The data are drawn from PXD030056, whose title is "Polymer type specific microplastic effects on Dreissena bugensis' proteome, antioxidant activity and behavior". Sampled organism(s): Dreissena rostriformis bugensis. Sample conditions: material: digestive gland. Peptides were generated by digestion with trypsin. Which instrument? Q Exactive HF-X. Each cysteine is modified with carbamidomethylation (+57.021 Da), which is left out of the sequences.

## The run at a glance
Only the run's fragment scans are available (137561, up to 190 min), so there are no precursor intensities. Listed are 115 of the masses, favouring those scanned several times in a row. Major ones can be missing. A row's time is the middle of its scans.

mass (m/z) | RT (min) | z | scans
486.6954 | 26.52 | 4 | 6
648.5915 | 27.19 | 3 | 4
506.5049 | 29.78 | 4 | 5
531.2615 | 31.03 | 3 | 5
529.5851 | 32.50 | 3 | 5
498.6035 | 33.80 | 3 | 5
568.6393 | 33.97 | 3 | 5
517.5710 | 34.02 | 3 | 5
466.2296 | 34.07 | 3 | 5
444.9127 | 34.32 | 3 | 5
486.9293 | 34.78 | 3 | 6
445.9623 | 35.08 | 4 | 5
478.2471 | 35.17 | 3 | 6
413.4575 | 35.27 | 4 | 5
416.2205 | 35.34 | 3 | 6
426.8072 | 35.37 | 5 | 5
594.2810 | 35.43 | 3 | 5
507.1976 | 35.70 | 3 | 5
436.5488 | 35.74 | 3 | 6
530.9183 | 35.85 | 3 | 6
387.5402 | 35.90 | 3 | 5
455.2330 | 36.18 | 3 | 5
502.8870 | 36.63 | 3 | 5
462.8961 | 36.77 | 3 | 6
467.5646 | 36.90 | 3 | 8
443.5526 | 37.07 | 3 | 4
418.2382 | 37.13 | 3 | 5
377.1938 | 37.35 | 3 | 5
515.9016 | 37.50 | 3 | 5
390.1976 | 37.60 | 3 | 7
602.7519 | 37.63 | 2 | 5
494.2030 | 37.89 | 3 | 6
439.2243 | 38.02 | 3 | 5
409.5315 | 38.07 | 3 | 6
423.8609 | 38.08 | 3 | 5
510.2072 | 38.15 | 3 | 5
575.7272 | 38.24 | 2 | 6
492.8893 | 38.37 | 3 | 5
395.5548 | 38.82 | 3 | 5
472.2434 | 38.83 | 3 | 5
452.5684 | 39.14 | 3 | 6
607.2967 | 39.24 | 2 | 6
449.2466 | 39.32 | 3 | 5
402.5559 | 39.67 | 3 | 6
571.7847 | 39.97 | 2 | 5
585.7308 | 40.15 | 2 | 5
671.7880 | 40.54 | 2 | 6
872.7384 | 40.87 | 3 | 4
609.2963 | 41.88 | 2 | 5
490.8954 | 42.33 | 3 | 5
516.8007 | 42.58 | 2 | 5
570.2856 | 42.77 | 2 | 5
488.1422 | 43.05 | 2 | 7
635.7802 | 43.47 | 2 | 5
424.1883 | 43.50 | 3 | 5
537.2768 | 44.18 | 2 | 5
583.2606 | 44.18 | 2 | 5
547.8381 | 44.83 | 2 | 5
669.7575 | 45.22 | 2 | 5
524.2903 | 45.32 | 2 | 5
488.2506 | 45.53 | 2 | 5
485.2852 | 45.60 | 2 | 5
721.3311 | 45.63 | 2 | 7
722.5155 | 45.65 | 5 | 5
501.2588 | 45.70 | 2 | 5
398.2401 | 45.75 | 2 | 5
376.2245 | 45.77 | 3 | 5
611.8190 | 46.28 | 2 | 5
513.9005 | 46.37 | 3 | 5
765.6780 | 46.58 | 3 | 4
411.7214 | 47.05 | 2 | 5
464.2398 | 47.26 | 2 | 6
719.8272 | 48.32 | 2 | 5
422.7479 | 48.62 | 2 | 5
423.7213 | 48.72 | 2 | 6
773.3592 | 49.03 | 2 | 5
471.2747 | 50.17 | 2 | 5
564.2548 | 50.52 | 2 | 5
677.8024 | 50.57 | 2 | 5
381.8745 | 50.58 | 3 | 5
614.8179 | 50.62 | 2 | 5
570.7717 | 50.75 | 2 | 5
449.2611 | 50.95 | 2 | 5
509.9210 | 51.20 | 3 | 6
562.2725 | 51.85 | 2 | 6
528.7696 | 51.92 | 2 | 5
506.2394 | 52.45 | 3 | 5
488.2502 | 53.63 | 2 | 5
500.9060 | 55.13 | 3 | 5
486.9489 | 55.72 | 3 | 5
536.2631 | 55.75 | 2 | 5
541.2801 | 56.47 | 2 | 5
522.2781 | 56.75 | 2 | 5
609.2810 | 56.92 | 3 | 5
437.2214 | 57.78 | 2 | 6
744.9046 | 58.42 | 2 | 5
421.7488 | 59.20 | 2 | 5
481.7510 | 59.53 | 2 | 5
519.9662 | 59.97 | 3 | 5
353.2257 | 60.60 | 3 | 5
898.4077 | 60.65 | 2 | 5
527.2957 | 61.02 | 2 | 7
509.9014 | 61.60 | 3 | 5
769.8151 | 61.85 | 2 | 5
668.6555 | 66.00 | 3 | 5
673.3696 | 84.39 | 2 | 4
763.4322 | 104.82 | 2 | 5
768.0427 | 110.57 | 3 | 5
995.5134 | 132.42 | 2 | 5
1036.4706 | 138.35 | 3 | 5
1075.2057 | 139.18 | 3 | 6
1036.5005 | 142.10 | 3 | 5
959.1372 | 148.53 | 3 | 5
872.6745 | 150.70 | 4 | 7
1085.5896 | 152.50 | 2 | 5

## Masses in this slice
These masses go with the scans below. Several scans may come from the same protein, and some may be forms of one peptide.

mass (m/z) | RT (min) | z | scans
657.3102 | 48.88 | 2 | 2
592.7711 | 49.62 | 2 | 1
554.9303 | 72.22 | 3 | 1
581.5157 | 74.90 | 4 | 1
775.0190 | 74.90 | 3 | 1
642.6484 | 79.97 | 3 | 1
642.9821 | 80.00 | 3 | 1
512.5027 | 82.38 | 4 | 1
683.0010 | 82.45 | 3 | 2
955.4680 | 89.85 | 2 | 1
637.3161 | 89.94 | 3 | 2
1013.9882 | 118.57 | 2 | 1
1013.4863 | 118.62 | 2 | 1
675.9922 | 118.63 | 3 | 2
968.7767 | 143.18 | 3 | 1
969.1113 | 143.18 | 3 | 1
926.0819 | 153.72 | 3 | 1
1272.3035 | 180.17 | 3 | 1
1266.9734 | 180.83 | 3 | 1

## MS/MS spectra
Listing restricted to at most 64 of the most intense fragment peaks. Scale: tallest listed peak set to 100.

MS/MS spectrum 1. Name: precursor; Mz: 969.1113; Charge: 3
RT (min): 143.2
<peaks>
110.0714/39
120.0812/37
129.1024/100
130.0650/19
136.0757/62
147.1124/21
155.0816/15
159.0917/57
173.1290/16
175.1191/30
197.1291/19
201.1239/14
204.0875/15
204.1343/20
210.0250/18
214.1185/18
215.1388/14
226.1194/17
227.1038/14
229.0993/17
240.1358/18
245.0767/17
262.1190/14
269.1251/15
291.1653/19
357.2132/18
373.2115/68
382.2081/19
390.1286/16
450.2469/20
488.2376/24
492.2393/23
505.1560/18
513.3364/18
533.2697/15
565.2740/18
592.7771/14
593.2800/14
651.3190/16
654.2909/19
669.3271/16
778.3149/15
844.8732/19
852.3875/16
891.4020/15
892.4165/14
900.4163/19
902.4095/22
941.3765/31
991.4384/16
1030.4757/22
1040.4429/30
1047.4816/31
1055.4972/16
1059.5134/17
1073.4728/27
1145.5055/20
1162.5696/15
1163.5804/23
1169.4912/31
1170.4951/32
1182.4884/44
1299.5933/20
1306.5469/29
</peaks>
Ranking: {"KLDAIFN(deam)NFGQYWHEVTCDDQFR at M+1": "35%", "KLDAIFNN(deam)FGQYWHEVTCDDQFR at M+1": "25%", "KLDAIFNNFGQYWHEVTCDDQFR at M+2": "20%", "KLDAIFNNFGQ(deam)YWHEVTCDDQFR at M+1": "10%"}
A deamidated peptide is hard to tell from a heavier isotope of the unmodified one.
Peak annotations for the leading candidate: 175.12: y1, 450.25: y3, 565.27: y4, 941.38: y7, 1040.44: y8, 1169.49: y9, 1306.55: y10, 1182.49: y18^2+, 357.21: b3, 110.07: immonium H, 120.08: immonium F, 136.08: immonium Y, 159.09: immonium W, 1170.50: y9 13C

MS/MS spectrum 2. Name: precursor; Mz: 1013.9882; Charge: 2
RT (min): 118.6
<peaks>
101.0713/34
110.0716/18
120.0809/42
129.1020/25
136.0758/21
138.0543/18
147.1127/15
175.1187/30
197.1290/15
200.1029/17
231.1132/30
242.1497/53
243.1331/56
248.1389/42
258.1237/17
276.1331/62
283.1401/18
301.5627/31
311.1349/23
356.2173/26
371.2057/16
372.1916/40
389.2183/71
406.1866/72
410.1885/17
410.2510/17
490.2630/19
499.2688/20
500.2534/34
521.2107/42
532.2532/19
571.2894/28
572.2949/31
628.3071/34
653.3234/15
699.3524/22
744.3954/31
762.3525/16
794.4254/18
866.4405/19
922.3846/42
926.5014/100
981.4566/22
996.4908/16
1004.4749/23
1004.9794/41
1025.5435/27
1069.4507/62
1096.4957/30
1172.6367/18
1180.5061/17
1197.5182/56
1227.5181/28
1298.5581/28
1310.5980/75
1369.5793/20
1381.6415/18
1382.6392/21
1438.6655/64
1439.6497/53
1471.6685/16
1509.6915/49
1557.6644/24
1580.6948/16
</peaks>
Ranking: {"QFLQAGALQFCQIDACR at M+1": "99%"}
Peak annotations: 175.12: y1, 406.19: y3, 521.21: y4, 762.35: y6, 922.38: y7, 1069.45: y8, 1197.52: y9, 1310.60: y10, 1381.64: y11, 1438.67: y12, 1509.69: y13, 276.13: b2, 389.22: b3, 1180.51: y9-17, 258.12: b2-18, 371.21: b3-18, 372.19: b3-17, 499.27: b4-18, 500.25: b4-17, 571.29: b5-17, 628.31: b6-17, 699.35: b7-17, 101.07: a1, 248.14: a2, 1004.47: p-18^2+, 1004.98: p-17^2+, 200.10: internal-QA, 242.15: internal-LQ, 120.08: immonium F, 572.29: b5-17 13C, 1382.64: y11 13C

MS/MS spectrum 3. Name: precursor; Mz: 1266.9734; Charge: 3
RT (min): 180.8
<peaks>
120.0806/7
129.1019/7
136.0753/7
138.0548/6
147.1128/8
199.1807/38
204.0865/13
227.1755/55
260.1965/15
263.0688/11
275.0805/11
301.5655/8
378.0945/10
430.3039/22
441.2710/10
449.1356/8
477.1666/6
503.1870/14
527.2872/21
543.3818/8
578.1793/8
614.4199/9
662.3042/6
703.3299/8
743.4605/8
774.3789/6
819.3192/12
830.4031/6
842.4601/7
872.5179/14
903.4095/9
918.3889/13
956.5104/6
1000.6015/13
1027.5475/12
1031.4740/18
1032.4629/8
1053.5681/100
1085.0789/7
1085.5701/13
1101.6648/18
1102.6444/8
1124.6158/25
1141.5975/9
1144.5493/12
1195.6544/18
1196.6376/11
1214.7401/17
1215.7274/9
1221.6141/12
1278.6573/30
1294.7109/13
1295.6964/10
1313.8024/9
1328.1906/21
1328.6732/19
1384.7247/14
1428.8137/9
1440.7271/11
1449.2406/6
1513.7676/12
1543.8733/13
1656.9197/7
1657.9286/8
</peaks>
Ranking: {"LLVDMDAEQLVN(deam)CIDFSYIEDVLTKEEAIGILK at M+1": "60%", "LLVDMDAEQ(deam)LVNCIDFSYIEDVLTKEEAIGILK at M+1": "15%", "LLVDMDAEQLVNCIDFSYIEDVLTKEEAIGILK at M+2": "10%"}
A deamidated peptide is hard to tell from a heavier isotope of the unmodified one.
Peak annotations for the leading candidate: 147.11: y1, 260.20: y2, 430.30: y4, 543.38: y5, 614.42: y6, 743.46: y7, 872.52: y8, 1000.60: y9, 1101.66: y10, 1214.74: y11, 1313.80: y12, 1428.81: y13, 227.18: b2, 441.27: b4, 129.10: y1-18, 199.18: a2, 120.08: immonium F, 136.08: immonium Y

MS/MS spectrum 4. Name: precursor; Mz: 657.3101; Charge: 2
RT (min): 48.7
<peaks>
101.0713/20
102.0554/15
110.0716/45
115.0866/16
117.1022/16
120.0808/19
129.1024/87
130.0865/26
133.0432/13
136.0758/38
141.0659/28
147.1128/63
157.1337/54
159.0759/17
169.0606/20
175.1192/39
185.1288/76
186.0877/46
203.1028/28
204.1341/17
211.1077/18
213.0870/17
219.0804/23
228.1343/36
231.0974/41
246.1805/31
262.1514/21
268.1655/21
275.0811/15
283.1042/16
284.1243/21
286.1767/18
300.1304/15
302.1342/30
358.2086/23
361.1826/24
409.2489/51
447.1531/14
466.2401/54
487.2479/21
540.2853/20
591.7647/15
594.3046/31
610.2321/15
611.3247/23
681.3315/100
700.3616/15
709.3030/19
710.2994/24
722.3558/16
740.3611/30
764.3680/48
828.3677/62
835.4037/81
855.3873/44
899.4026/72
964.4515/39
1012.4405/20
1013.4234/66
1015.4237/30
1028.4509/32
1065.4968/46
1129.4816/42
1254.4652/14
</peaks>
Ranking: {"LATEAM(ox)SQGFSR": "99%"}
Peak annotations: 175.12: y1, 262.15: y2, 466.24: y4, 594.30: y5, 681.33: y6, 828.37: y7, 899.40: y8, 1028.45: y9, 185.13: b2, 286.18: b3, 764.37: y7-64, 835.40: y8-64, 964.45: y9-64, 1065.50: y10-64, 591.76: y11-18^2+, 268.17: b3-18, 157.13: a2, 284.12: internal-ATE-18, 302.13: internal-ATE, 101.07: immonium Q, 102.06: immonium E, 120.08: immonium F

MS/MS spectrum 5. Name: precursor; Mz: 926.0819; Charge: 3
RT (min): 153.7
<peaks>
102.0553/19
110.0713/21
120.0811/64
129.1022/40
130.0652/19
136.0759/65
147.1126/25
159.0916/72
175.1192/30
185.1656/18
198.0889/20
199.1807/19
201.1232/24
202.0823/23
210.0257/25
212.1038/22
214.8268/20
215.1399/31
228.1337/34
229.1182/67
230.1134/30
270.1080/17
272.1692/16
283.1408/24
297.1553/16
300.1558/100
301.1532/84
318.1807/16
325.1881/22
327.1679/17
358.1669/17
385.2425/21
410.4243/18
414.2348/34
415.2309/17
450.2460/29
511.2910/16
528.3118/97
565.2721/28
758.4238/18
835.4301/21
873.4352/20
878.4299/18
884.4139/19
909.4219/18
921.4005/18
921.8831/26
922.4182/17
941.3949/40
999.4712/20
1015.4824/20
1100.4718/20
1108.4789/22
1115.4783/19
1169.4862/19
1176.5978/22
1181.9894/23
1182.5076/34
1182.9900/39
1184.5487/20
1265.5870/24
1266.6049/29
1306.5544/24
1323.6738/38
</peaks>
Ranking: {"LDAIFNNFGQYWHEVTCDDQFR at M+1": "90%"}
Peak annotations: 175.12: y1, 450.25: y3, 565.27: y4, 283.14: y4^2+, 941.39: y7, 1169.49: y9, 1306.55: y10, 1108.48: y17^2+, 1181.99: y18^2+, 229.12: b2, 300.16: b3, 1265.59: b11-18, 909.42: b15-17^2+, 201.12: a2, 102.06: immonium E, 110.07: immonium H, 120.08: immonium F, 136.08: immonium Y, 159.09: immonium W

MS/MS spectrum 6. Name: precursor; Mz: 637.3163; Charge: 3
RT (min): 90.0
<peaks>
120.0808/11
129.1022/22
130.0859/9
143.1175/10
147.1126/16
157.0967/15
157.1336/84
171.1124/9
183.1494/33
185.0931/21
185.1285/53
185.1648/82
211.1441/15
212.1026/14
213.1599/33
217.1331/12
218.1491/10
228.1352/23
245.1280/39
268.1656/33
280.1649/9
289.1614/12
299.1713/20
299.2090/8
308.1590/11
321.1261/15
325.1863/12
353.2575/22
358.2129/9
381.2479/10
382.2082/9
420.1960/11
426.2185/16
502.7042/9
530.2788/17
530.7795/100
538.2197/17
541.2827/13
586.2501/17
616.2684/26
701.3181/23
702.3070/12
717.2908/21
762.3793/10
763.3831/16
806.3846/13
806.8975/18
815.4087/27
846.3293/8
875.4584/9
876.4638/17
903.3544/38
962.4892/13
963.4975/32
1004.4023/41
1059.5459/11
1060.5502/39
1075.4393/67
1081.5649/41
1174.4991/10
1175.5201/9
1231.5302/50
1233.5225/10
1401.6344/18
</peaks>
Ranking: {"ALNPLGIGVATGEMCHNR": "99%"}
Peak annotations: 289.16: y2, 426.22: y3, 586.25: y4, 717.29: y5, 846.33: y6, 903.35: y7, 1004.40: y8, 502.70: y8^2+, 1075.44: y9, 538.22: y9^2+, 1174.50: y10, 1231.53: y11, 616.27: y11^2+, 1401.63: y13, 701.32: y13^2+, 806.38: y15^2+, 185.13: b2, 299.17: b3, 157.13: a2, 228.14: internal-GIG, 268.17: internal-PLG, 325.19: internal-LNP, 381.25: internal-PLGI, 382.21: internal-NPLG

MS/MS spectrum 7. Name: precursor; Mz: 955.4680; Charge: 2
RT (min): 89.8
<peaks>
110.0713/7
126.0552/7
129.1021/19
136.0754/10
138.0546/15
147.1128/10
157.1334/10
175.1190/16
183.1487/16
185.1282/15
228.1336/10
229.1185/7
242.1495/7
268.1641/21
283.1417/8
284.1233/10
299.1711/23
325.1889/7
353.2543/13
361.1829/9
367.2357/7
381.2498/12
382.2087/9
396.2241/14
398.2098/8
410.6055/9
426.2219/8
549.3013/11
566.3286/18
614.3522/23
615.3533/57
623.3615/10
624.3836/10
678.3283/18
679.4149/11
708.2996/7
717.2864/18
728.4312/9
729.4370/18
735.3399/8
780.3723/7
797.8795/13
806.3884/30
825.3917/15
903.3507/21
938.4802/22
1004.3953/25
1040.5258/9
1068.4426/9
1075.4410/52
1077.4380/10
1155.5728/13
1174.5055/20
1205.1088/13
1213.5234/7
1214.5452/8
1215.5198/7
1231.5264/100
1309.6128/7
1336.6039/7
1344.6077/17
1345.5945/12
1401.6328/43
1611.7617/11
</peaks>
The same neutral mass as scan 6, at another charge and at about the same time. Recurring here: that scan's y5, y7, y8, y9, y10, y11, y13 and y15^2+.
Ranking: {"ALNPLGIGVATGEMCHNR": "99%"}
Peak annotations: 175.12: y1, 426.22: y3, 717.29: y5, 903.35: y7, 1004.40: y8, 1075.44: y9, 1174.51: y10, 1231.53: y11, 1344.61: y12, 1401.63: y13, 1611.76: y15, 806.39: y15^2+, 185.13: b2, 299.17: b3, 396.22: b4, 566.33: b6, 679.41: b7, 1213.52: y11-18, 797.88: y15-17^2+, 549.30: b6-17, 157.13: a2, 228.13: internal-LN, 268.16: internal-PLG, 325.19: internal-LNP, 381.25: internal-PLGI, 382.21: internal-NPLG, 110.07: immonium H

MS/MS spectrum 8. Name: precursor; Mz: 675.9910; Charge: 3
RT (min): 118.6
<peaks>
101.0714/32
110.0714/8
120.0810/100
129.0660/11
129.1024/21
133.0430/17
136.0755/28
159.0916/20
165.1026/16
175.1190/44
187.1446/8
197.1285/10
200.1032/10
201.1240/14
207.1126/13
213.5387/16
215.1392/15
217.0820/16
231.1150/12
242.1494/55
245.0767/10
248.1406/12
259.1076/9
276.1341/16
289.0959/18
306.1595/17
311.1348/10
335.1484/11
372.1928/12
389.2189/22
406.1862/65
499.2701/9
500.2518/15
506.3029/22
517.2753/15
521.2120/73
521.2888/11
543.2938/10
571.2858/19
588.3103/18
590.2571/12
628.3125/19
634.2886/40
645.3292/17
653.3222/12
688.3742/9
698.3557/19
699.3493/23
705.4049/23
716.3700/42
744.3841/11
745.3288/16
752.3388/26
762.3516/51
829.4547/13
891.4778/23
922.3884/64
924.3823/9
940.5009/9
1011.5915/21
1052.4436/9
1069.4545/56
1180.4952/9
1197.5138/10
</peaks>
Ranking: {"QFLQAGALQFCQIDACR": "99%"}
Peak annotations: 175.12: y1, 335.15: y2, 406.19: y3, 521.21: y4, 634.29: y5, 762.35: y6, 922.39: y7, 1069.45: y8, 1197.51: y9, 276.13: b2, 389.22: b3, 517.28: b4, 588.31: b5, 645.33: b6, 716.37: b7, 829.45: b8, 745.33: y6-17, 1180.50: y9-17, 590.26: y9-18^2+, 259.11: b2-17, 372.19: b3-17, 499.27: b4-18, 500.25: b4-17, 571.29: b5-17, 628.31: b6-17, 698.36: b7-18, 699.35: b7-17, 101.07: a1, 248.14: a2, 688.37: a7, 129.07: internal-AG, 200.10: internal-QA, 242.15: internal-LQ, 289.10: internal-CQ, 120.08: immonium F, 133.04: immonium C(cam)

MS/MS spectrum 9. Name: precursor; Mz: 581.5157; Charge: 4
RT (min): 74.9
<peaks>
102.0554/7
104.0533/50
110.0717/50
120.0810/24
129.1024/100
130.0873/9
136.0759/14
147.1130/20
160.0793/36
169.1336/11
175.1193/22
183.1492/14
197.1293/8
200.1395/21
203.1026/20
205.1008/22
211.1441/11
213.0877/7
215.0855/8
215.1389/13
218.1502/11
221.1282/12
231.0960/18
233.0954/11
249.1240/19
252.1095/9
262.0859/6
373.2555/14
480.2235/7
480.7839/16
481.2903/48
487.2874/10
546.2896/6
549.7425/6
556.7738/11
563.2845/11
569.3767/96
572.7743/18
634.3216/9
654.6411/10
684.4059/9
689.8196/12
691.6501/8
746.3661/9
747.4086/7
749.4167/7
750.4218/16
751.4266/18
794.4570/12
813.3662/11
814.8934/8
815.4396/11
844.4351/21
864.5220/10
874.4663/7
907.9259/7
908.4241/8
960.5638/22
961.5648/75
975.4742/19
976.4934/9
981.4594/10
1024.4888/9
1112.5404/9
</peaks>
Ranking: {"MTEFADHLHEHMCDPVVVR": "99%"}
Peak annotations: 175.12: y1, 373.26: y3, 569.38: y5, 684.41: y6, 844.44: y7, 975.47: y8, 1112.54: y9, 556.77: y9^2+, 689.82: y11^2+, 746.37: y12^2+, 814.89: y13^2+, 907.93: y15^2+, 981.46: y16^2+, 654.64: y16^3+, 233.10: b2, 215.09: b2-18, 205.10: a2, 102.06: immonium E, 104.05: immonium M, 110.07: immonium H, 120.08: immonium F, 908.42: y15^2+ 13C

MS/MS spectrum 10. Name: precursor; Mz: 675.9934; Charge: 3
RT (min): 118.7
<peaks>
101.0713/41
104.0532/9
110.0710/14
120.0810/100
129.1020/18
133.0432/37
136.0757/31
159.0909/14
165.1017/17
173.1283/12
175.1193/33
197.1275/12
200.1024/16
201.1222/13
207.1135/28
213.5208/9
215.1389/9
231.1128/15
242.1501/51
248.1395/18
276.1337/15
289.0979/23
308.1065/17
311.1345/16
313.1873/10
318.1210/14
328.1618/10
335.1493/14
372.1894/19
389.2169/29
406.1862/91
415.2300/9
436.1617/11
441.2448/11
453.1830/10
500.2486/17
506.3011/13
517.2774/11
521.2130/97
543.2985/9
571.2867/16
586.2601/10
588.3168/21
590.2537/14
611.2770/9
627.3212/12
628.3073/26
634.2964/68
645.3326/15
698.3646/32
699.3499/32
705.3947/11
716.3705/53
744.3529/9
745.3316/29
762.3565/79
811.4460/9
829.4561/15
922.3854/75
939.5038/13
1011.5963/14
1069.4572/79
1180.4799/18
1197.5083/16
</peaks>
The same precursor as scan 8 and at about the same time. The peaks in common include scan 8's y2, y3, y4, y5, y6, y7, y8 and y9.
Ranking: {"QFLQAGALQFCQIDACR": "99%"}
Peak annotations: 175.12: y1, 335.15: y2, 406.19: y3, 521.21: y4, 634.30: y5, 762.36: y6, 922.39: y7, 1069.46: y8, 1197.51: y9, 276.13: b2, 389.22: b3, 517.28: b4, 588.32: b5, 645.33: b6, 716.37: b7, 829.46: b8, 318.12: y2-17, 744.35: y6-18, 745.33: y6-17, 453.18: y7-17^2+, 1180.48: y9-17, 590.25: y9-18^2+, 372.19: b3-17, 500.25: b4-17, 571.29: b5-17, 627.32: b6-18, 628.31: b6-17, 698.36: b7-18, 699.35: b7-17, 811.45: b8-18, 939.50: b9-18, 101.07: a1, 248.14: a2, 200.10: internal-QA, 242.15: internal-LQ, 289.10: internal-CQ, 308.11: internal-FC, 313.19: internal-LQA, 328.16: internal-QAGA, 436.16: internal-QFC, 120.08: immonium F, 133.04: immonium C(cam)

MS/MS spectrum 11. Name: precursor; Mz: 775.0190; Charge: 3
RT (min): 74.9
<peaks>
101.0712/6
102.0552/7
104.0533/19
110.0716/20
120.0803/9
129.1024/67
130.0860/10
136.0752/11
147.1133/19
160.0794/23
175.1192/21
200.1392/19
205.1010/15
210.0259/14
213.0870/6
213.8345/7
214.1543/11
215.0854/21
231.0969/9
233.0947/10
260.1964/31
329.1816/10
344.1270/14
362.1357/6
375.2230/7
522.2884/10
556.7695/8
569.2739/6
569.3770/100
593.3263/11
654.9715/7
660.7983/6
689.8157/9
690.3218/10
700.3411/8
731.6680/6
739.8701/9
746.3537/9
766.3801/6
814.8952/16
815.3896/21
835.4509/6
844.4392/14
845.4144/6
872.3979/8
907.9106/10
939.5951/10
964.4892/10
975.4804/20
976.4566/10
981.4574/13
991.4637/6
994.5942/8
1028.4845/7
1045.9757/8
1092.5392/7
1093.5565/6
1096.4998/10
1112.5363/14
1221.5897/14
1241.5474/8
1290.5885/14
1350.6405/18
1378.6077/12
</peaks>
Same neutral mass as scan 9, at another charge and at about the same time. The peaks in common include that scan's y8, y9, y9^2+, y11^2+, y12^2+, y13^2+, y15^2+ and y16^2+.
Ranking: {"MTEFADHLHEHMCDPVVVR": "99%"}
Peak annotations: 175.12: y1, 569.38: y5, 844.44: y7, 975.48: y8, 1112.54: y9, 556.77: y9^2+, 689.82: y11^2+, 746.35: y12^2+, 814.90: y13^2+, 872.40: y14^2+, 907.91: y15^2+, 981.46: y16^2+, 1045.98: y17^2+, 1096.50: y18^2+, 233.09: b2, 362.14: b3, 215.09: b2-18, 344.13: b3-18, 205.10: a2, 213.09: internal-DP, 231.10: internal-TE, 102.06: immonium E, 104.05: immonium M, 110.07: immonium H, 120.08: immonium F, 690.32: y11^2+ 13C, 815.39: y13^2+ 13C

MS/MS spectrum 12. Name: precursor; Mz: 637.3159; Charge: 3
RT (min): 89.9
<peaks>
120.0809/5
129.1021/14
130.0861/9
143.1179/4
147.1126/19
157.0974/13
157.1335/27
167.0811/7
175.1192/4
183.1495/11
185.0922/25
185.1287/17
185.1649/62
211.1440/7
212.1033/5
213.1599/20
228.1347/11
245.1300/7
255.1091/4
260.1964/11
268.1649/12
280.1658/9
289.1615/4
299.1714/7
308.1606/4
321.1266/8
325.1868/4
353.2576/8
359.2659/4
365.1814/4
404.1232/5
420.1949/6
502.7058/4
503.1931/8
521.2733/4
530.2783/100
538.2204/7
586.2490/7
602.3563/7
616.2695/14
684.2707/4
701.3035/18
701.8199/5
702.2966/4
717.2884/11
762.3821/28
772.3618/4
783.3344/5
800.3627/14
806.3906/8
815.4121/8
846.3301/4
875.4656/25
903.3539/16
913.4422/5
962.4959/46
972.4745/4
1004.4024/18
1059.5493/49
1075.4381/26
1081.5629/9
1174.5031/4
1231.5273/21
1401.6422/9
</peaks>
Same precursor as scan 6 and at about the same time. Shared peaks include scan 6's y8^2+, y9, y9^2+, y10, y11, y11^2+, y13 and y15^2+.
Ranking: {"ALNPLGIGVATGEMCHNR": "99%"}
Peak annotations: 175.12: y1, 289.16: y2, 586.25: y4, 717.29: y5, 846.33: y6, 903.35: y7, 1004.40: y8, 502.71: y8^2+, 1075.44: y9, 538.22: y9^2+, 1174.50: y10, 1231.53: y11, 616.27: y11^2+, 1401.64: y13, 806.39: y15^2+, 185.13: b2, 299.17: b3, 157.13: a2, 228.13: internal-GIG, 268.16: internal-PLG, 325.19: internal-LNP

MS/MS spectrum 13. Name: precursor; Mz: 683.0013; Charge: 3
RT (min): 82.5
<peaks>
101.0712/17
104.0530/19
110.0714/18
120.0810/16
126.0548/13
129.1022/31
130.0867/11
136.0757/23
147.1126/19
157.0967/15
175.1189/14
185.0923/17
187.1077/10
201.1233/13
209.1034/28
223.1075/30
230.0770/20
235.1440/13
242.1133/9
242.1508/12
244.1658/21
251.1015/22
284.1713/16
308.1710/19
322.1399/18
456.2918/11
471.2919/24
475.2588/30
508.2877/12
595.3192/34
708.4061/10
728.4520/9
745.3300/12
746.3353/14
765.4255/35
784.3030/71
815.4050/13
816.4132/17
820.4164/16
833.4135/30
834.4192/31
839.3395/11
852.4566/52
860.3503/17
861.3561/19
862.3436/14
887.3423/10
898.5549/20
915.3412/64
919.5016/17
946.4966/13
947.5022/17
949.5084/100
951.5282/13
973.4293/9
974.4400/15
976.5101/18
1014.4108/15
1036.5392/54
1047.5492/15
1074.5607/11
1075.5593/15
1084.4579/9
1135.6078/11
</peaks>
Ranking: {"DIRYPTSIQLDGSDAMHK": "90%"}
Peak annotations: 147.11: y1, 284.17: y2, 745.33: y7, 860.35: y8, 973.43: y9, 833.41: b7, 946.50: b8, 1074.56: b9, 129.10: y1-18, 130.09: y1-17, 815.41: b7-18, 201.12: a2, 101.07: immonium Q, 104.05: immonium M, 110.07: immonium H, 136.08: immonium Y, 834.42: b7 13C

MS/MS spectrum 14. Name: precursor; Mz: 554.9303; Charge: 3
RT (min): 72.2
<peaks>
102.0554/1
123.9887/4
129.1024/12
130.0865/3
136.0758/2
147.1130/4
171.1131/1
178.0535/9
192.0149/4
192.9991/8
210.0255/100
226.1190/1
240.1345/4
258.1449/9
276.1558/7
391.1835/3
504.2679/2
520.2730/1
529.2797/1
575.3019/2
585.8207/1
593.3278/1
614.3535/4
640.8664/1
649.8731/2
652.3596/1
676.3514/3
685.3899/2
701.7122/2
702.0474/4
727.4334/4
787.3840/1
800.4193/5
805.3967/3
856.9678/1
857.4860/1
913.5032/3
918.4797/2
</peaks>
Ranking: {"YPTSIQLDGSDAMHK": "60%"}
Peak annotations: 147.11: y1, 129.10: y1-18, 130.09: y1-17, 136.08: immonium Y

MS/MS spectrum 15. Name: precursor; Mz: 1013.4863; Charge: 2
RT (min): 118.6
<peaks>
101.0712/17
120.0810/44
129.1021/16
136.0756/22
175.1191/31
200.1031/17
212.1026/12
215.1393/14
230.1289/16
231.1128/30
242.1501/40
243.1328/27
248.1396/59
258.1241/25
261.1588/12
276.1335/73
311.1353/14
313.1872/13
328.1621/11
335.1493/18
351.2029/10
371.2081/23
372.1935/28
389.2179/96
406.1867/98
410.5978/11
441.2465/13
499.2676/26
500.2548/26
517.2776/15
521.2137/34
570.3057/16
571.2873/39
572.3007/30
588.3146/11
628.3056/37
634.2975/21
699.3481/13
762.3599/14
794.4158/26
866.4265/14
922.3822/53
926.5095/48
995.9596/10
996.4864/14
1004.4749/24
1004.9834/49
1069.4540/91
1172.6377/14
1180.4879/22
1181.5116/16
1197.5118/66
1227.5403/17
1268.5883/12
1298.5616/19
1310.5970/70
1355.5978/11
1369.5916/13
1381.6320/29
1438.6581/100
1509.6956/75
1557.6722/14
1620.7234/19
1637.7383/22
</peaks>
Same neutral mass as scan 10, in a different charge state and at about the same time. Shared peaks include scan 10's y2, y3, y4, y5, y6, y7, y8 and y9.
Ranking: {"QFLQAGALQFCQIDACR": "99%"}
Peak annotations: 175.12: y1, 335.15: y2, 406.19: y3, 521.21: y4, 634.30: y5, 762.36: y6, 922.38: y7, 1069.45: y8, 1197.51: y9, 1310.60: y10, 1381.63: y11, 1438.66: y12, 1509.70: y13, 1637.74: y14, 276.13: b2, 389.22: b3, 517.28: b4, 588.31: b5, 1180.49: y9-17, 1620.72: y14-17, 258.12: b2-18, 371.21: b3-18, 372.19: b3-17, 499.27: b4-18, 500.25: b4-17, 570.31: b5-18, 571.29: b5-17, 628.31: b6-17, 699.35: b7-17, 101.07: a1, 248.14: a2, 1004.47: p-18^2+, 200.10: internal-QA, 242.15: internal-LQ, 261.16: internal-FL, 313.19: internal-LQA, 328.16: internal-QAGA, 120.08: immonium F, 1004.98: p-18^2+ 13C

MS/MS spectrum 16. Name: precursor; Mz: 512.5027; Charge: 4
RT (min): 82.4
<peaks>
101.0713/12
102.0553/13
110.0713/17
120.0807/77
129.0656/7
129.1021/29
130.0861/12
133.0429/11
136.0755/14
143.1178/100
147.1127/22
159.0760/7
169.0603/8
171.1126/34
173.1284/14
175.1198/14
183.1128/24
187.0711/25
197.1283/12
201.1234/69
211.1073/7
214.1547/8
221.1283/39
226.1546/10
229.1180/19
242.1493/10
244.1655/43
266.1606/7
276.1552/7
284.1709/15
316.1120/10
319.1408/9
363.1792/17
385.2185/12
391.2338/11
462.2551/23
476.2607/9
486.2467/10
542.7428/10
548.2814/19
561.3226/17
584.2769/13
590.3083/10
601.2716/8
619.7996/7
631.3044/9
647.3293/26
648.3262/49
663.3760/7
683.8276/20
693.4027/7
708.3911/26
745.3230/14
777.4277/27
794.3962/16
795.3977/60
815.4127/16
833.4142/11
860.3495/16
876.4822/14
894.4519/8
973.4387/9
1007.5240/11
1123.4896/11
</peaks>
Same neutral mass as scan 13, in a different charge state and at about the same time. The peaks in common include that scan's b7, y1, y2, y7, y8 and y9.
Ranking: {"DIRYPTSIQLDGSDAMHK": "99%"}
Peak annotations: 147.11: y1, 284.17: y2, 486.25: y4, 601.27: y5, 745.32: y7, 860.35: y8, 973.44: y9, 229.12: b2, 385.22: b3, 548.28: b4, 833.41: b7, 129.10: y1-18, 130.09: y1-17, 266.16: y2-18, 542.74: y10-17^2+, 211.11: b2-18, 201.12: a2, 101.07: immonium Q, 110.07: immonium H, 136.08: immonium Y
Probably co-isolated: GIAGACMEDKLFPK [z=3] - 171.11: b2, 242.15: b3, 244.17: y2, 391.23: y3, 876.48: y7, 1007.52: y8

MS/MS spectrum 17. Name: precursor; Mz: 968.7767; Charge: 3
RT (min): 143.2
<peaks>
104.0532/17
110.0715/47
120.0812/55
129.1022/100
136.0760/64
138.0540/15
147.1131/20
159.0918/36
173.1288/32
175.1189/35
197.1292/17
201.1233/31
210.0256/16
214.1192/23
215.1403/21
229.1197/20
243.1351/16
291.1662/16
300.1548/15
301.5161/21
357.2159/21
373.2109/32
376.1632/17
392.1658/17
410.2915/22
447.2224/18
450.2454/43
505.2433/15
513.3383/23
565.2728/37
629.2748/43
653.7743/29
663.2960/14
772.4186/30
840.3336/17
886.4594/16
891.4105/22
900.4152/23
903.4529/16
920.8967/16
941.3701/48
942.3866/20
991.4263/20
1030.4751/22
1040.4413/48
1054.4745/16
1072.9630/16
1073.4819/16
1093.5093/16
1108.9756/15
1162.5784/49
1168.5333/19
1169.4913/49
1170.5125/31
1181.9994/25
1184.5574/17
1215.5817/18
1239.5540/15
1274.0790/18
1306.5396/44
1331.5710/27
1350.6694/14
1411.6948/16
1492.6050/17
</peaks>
Ranking: {"KLDAIFNNFGQYWHEVTCDDQFR at M+1": "99%"}
Peak annotations: 175.12: y1, 450.25: y3, 565.27: y4, 840.33: y6, 941.37: y7, 1040.44: y8, 1169.49: y9, 1306.54: y10, 653.77: y10^2+, 1492.61: y11, 920.90: y14^2+, 1182.00: y18^2+, 1274.08: y20^2+, 1331.57: y21^2+, 357.22: b3, 1411.69: b12, 173.13: internal-VT-28, 201.12: internal-VT, 229.12: internal-LD, 300.15: internal-LDA, 376.16: internal-FNN, 447.22: internal-DAIF, 110.07: immonium H, 120.08: immonium F, 136.08: immonium Y, 159.09: immonium W

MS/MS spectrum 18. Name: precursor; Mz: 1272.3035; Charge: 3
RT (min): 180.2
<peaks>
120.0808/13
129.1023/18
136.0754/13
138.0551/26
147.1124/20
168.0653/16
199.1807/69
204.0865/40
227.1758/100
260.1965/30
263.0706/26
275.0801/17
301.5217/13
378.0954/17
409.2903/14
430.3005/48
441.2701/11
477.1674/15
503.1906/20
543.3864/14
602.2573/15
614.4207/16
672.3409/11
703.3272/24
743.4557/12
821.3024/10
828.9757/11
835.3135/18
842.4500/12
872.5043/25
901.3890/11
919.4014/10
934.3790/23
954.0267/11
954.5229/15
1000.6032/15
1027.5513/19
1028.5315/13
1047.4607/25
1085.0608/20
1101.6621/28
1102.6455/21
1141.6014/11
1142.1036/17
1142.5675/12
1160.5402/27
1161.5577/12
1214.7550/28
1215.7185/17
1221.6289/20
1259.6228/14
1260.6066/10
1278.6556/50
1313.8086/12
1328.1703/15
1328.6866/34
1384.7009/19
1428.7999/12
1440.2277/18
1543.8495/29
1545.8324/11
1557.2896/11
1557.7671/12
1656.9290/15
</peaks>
Ranking: {"LLVDM(ox)DAEQLVN(deam)CIDFSYIEDVLTKEEAIGILK at M+1": "60%", "LLVDM(ox)DAEQ(deam)LVNCIDFSYIEDVLTKEEAIGILK at M+1": "15%", "LLVDM(ox)DAEQLVNCIDFSYIEDVLTKEEAIGILK at M+2": "15%"}
A deamidated peptide is hard to tell from a heavier isotope of the unmodified one.
Peak annotations for the leading candidate: 147.11: y1, 260.20: y2, 430.30: y4, 543.39: y5, 614.42: y6, 743.46: y7, 872.50: y8, 1000.60: y9, 1101.66: y10, 1214.76: y11, 1313.81: y12, 227.18: b2, 441.27: b4, 703.33: b6, 129.10: y1-18, 199.18: a2, 378.10: internal-DM(ox)D, 477.17: internal-VDM(ox)D, 120.08: immonium F, 136.08: immonium Y

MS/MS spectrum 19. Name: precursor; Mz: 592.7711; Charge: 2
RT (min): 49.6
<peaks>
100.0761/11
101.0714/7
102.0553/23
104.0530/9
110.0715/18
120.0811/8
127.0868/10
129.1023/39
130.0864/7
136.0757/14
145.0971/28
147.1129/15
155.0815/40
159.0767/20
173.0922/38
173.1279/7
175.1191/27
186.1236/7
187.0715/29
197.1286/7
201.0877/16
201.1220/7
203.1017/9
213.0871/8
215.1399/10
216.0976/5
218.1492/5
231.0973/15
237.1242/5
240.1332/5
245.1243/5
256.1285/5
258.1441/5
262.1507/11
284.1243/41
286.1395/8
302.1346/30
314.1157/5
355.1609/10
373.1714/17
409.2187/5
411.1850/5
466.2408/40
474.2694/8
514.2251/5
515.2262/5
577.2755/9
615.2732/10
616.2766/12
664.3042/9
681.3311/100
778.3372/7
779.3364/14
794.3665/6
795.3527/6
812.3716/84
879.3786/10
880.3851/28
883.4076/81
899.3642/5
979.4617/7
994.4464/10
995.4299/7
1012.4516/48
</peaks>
Relative to scan 4, the neutral mass is about 129.08 Da lighter. Recurring here: that scan's y1, y2, y4 and y6.
Ranking: {"ATEAMSQGFSR": "99%"}
Peak annotations: 175.12: y1, 262.15: y2, 409.22: y3, 466.24: y4, 681.33: y6, 812.37: y7, 883.41: y8, 1012.45: y9, 173.09: b2, 302.13: b3, 373.17: b4, 245.12: y2-17, 577.28: y5-17, 664.30: y6-17, 794.37: y7-18, 795.35: y7-17, 994.45: y9-18, 995.43: y9-17, 155.08: b2-18, 284.12: b3-18, 355.16: b4-18, 145.10: a2, 201.09: internal-EA, 203.10: internal-TE-28, 213.09: internal-TE-18, 216.10: internal-SQ, 231.10: internal-TE, 101.07: immonium Q, 102.06: immonium E, 104.05: immonium M, 120.08: immonium F

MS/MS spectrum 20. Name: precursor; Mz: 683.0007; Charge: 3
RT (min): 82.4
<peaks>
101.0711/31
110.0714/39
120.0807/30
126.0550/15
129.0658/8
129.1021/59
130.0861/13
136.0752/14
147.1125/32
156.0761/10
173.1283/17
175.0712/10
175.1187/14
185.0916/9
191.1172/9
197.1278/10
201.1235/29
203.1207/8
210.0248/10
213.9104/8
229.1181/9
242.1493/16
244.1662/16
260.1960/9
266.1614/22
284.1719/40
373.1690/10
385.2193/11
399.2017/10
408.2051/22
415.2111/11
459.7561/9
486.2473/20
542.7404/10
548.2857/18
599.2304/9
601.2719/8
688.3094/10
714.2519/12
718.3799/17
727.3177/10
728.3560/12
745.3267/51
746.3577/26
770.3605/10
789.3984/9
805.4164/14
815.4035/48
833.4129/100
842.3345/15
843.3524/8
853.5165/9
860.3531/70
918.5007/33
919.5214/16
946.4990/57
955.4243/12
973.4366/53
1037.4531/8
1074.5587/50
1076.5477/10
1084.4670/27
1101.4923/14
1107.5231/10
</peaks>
Same neutral mass as scan 16, at another charge and at about the same time. The peaks in common include that scan's b7, y1, y2, y4, y5, y7, y8 and y9.
Ranking: {"DIRYPTSIQLDGSDAMHK": "99%"}
Peak annotations: 147.11: y1, 284.17: y2, 415.21: y3, 486.25: y4, 601.27: y5, 688.31: y6, 745.33: y7, 373.17: y7^2+, 860.35: y8, 973.44: y9, 1101.49: y10, 229.12: b2, 385.22: b3, 548.29: b4, 833.41: b7, 946.50: b8, 1074.56: b9, 129.10: y1-18, 130.09: y1-17, 266.16: y2-18, 727.32: y7-18, 842.33: y8-18, 955.42: y9-18, 1084.47: y10-17, 542.74: y10-17^2+, 815.40: b7-18, 408.21: b7-18^2+, 201.12: a2, 805.42: a7, 918.50: a8, 242.15: internal-IQ, 101.07: immonium Q, 110.07: immonium H, 136.08: immonium Y

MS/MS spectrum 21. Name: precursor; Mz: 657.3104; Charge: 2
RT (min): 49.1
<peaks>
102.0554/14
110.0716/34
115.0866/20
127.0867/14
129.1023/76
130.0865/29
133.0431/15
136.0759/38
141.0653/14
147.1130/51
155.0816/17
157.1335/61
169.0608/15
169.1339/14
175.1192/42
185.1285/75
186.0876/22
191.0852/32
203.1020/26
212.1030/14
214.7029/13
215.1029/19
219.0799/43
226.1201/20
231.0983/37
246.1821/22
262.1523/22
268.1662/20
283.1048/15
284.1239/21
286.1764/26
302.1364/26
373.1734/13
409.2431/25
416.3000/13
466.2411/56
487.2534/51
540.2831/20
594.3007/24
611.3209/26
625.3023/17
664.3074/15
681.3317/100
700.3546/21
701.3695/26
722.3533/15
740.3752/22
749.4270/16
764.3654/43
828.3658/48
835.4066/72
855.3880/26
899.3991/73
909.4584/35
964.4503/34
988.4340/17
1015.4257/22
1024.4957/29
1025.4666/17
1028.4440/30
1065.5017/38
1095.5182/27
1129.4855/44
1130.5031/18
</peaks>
Same precursor as scan 4 and at about the same time. Shared peaks include that scan's y1, y2, y4, y5, y6, y7, y8 and y9.
Ranking: {"LATEAM(ox)SQGFSR": "99%"}
Peak annotations: 175.12: y1, 262.15: y2, 466.24: y4, 594.30: y5, 681.33: y6, 828.37: y7, 899.40: y8, 1028.44: y9, 1129.49: y10, 185.13: b2, 286.18: b3, 664.31: y6-17, 764.37: y7-64, 835.41: y8-64, 964.45: y9-64, 1065.50: y10-64, 268.17: b3-18, 157.13: a2, 284.12: internal-ATE-18, 302.14: internal-ATE, 373.17: internal-ATEA, 102.06: immonium E

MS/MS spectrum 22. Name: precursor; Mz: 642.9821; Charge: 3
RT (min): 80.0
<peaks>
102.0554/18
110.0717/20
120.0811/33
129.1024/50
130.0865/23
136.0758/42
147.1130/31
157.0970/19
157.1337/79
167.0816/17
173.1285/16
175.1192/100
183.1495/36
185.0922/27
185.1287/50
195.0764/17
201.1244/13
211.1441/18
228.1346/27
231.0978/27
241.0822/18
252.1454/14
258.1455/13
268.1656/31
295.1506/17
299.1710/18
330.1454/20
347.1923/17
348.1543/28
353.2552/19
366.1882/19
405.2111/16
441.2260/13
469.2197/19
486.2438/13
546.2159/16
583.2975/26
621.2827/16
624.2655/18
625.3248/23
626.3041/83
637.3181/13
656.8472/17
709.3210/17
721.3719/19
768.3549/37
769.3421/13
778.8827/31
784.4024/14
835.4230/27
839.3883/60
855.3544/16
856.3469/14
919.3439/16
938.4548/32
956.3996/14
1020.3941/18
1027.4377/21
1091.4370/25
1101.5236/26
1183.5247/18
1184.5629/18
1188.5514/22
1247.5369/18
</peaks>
Ranking: {"ALNPLGIGVATGEM(ox)CHNR at M+1": "85%"}
Peak annotations: 175.12: y1, 919.34: y7, 1020.39: y8, 1091.44: y9, 546.22: y9^2+, 1247.54: y11, 624.27: y11^2+, 709.32: y13^2+, 185.13: b2, 299.17: b3, 855.35: y7-64, 956.40: y8-64, 1027.44: y9-64, 1183.52: y11-64, 157.13: a2, 228.13: internal-GIG, 268.17: internal-PLG, 102.06: immonium E, 110.07: immonium H

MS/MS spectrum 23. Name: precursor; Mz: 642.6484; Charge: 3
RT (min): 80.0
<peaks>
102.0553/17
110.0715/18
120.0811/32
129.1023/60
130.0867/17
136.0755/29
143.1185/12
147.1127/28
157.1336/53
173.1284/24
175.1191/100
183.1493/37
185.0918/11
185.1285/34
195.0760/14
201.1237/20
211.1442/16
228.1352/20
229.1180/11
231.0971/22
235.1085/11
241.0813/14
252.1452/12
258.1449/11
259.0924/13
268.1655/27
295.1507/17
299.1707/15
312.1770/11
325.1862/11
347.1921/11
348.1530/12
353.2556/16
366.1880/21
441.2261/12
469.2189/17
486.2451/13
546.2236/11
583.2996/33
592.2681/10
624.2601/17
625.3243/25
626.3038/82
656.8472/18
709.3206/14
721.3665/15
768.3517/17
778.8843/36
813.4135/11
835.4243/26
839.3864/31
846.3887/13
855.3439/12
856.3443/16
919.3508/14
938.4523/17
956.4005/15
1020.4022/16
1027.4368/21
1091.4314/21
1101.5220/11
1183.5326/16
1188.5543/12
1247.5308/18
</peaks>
Relative to scan 6, the neutral mass is about 16.00 Da heavier. Shared peaks include scan 6's b2 and b3. Moved by the same mass, divided by the ion's charge: scan 6's y7 to 919.35, y8 to 1020.40, y9 to 1091.43, y9^2+ to 546.22, y11 to 1247.53.
Ranking: {"ALNPLGIGVATGEM(ox)CHNR": "90%"}
Peak annotations: 175.12: y1, 919.35: y7, 1020.40: y8, 1091.43: y9, 546.22: y9^2+, 1247.53: y11, 624.26: y11^2+, 709.32: y13^2+, 185.13: b2, 299.17: b3, 956.40: y8-64, 1027.44: y9-64, 1183.53: y11-64, 592.27: y11-64^2+, 157.13: a2, 228.14: internal-GIG, 268.17: internal-PLG, 325.19: internal-LNP, 102.06: immonium E, 110.07: immonium H

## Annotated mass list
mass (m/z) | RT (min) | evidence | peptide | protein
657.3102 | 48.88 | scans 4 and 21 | LATEAM(ox)SQGFSR | Mitochondrial enolase superfamily member 1 (A0A9D4QZB0)
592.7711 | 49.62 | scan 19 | ATEAMSQGFSR | Mitochondrial enolase superfamily member 1 (A0A9D4QZB0)
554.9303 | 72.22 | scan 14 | YPTSIQLDGSDAMHK (uncertain) | Mitochondrial enolase superfamily member 1 (A0A9D4QZB0), if the peptide is right
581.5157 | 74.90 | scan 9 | MTEFADHLHEHMCDPVVVR | Mitochondrial enolase superfamily member 1 (A0A9D4QZB0)
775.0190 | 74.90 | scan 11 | MTEFADHLHEHMCDPVVVR | Mitochondrial enolase superfamily member 1 (A0A9D4QZB0)
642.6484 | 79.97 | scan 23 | ALNPLGIGVATGEM(ox)CHNR | Mitochondrial enolase superfamily member 1 (A0A9D4QZB0)
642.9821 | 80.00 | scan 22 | ALNPLGIGVATGEM(ox)CHNR at M+1 | Mitochondrial enolase superfamily member 1 (A0A9D4QZB0)
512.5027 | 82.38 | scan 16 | DIRYPTSIQLDGSDAMHK | Mitochondrial enolase superfamily member 1 (A0A9D4QZB0)
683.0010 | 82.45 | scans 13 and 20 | DIRYPTSIQLDGSDAMHK | Mitochondrial enolase superfamily member 1 (A0A9D4QZB0)
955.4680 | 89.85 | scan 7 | ALNPLGIGVATGEMCHNR | Mitochondrial enolase superfamily member 1 (A0A9D4QZB0)
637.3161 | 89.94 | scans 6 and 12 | ALNPLGIGVATGEMCHNR | Mitochondrial enolase superfamily member 1 (A0A9D4QZB0)
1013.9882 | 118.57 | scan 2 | QFLQAGALQFCQIDACR at M+1 | Mitochondrial enolase superfamily member 1 (A0A9D4QZB0)
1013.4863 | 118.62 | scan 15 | QFLQAGALQFCQIDACR | Mitochondrial enolase superfamily member 1 (A0A9D4QZB0)
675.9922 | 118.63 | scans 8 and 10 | QFLQAGALQFCQIDACR | Mitochondrial enolase superfamily member 1 (A0A9D4QZB0)
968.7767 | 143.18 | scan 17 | KLDAIFNNFGQYWHEVTCDDQFR at M+1 | Mitochondrial enolase superfamily member 1 (A0A9D4QZB0)
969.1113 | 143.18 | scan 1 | KLDAIFN(deam)NFGQYWHEVTCDDQFR at M+1 (uncertain) | Mitochondrial enolase superfamily member 1 (A0A9D4QZB0)
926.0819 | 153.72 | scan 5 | LDAIFNNFGQYWHEVTCDDQFR at M+1 | Mitochondrial enolase superfamily member 1 (A0A9D4QZB0)
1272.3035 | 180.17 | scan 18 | LLVDM(ox)DAEQLVN(deam)CIDFSYIEDVLTKEEAIGILK at M+1 (uncertain) | Mitochondrial enolase superfamily member 1 (A0A9D4QZB0)
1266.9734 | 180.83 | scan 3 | LLVDMDAEQLVN(deam)CIDFSYIEDVLTKEEAIGILK at M+1 (uncertain) | Mitochondrial enolase superfamily member 1 (A0A9D4QZB0)

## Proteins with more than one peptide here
- Scans 1, 2, 3, 4, 5, 6, 7, 8, 9, 10, 11, 12, 13, 15, 16, 17, 18, 19, 20, 21, 22 and 23: 9 peptides of Mitochondrial enolase superfamily member 1 (DPMN_091652, A0A9D4QZB0, Dreissena polymorpha). These scans cover residues 14-31, 79-101, 136-168, 206-217, 292-309, 314-330 and 383-401 of its 451 residues. Scan 14 may belong here too.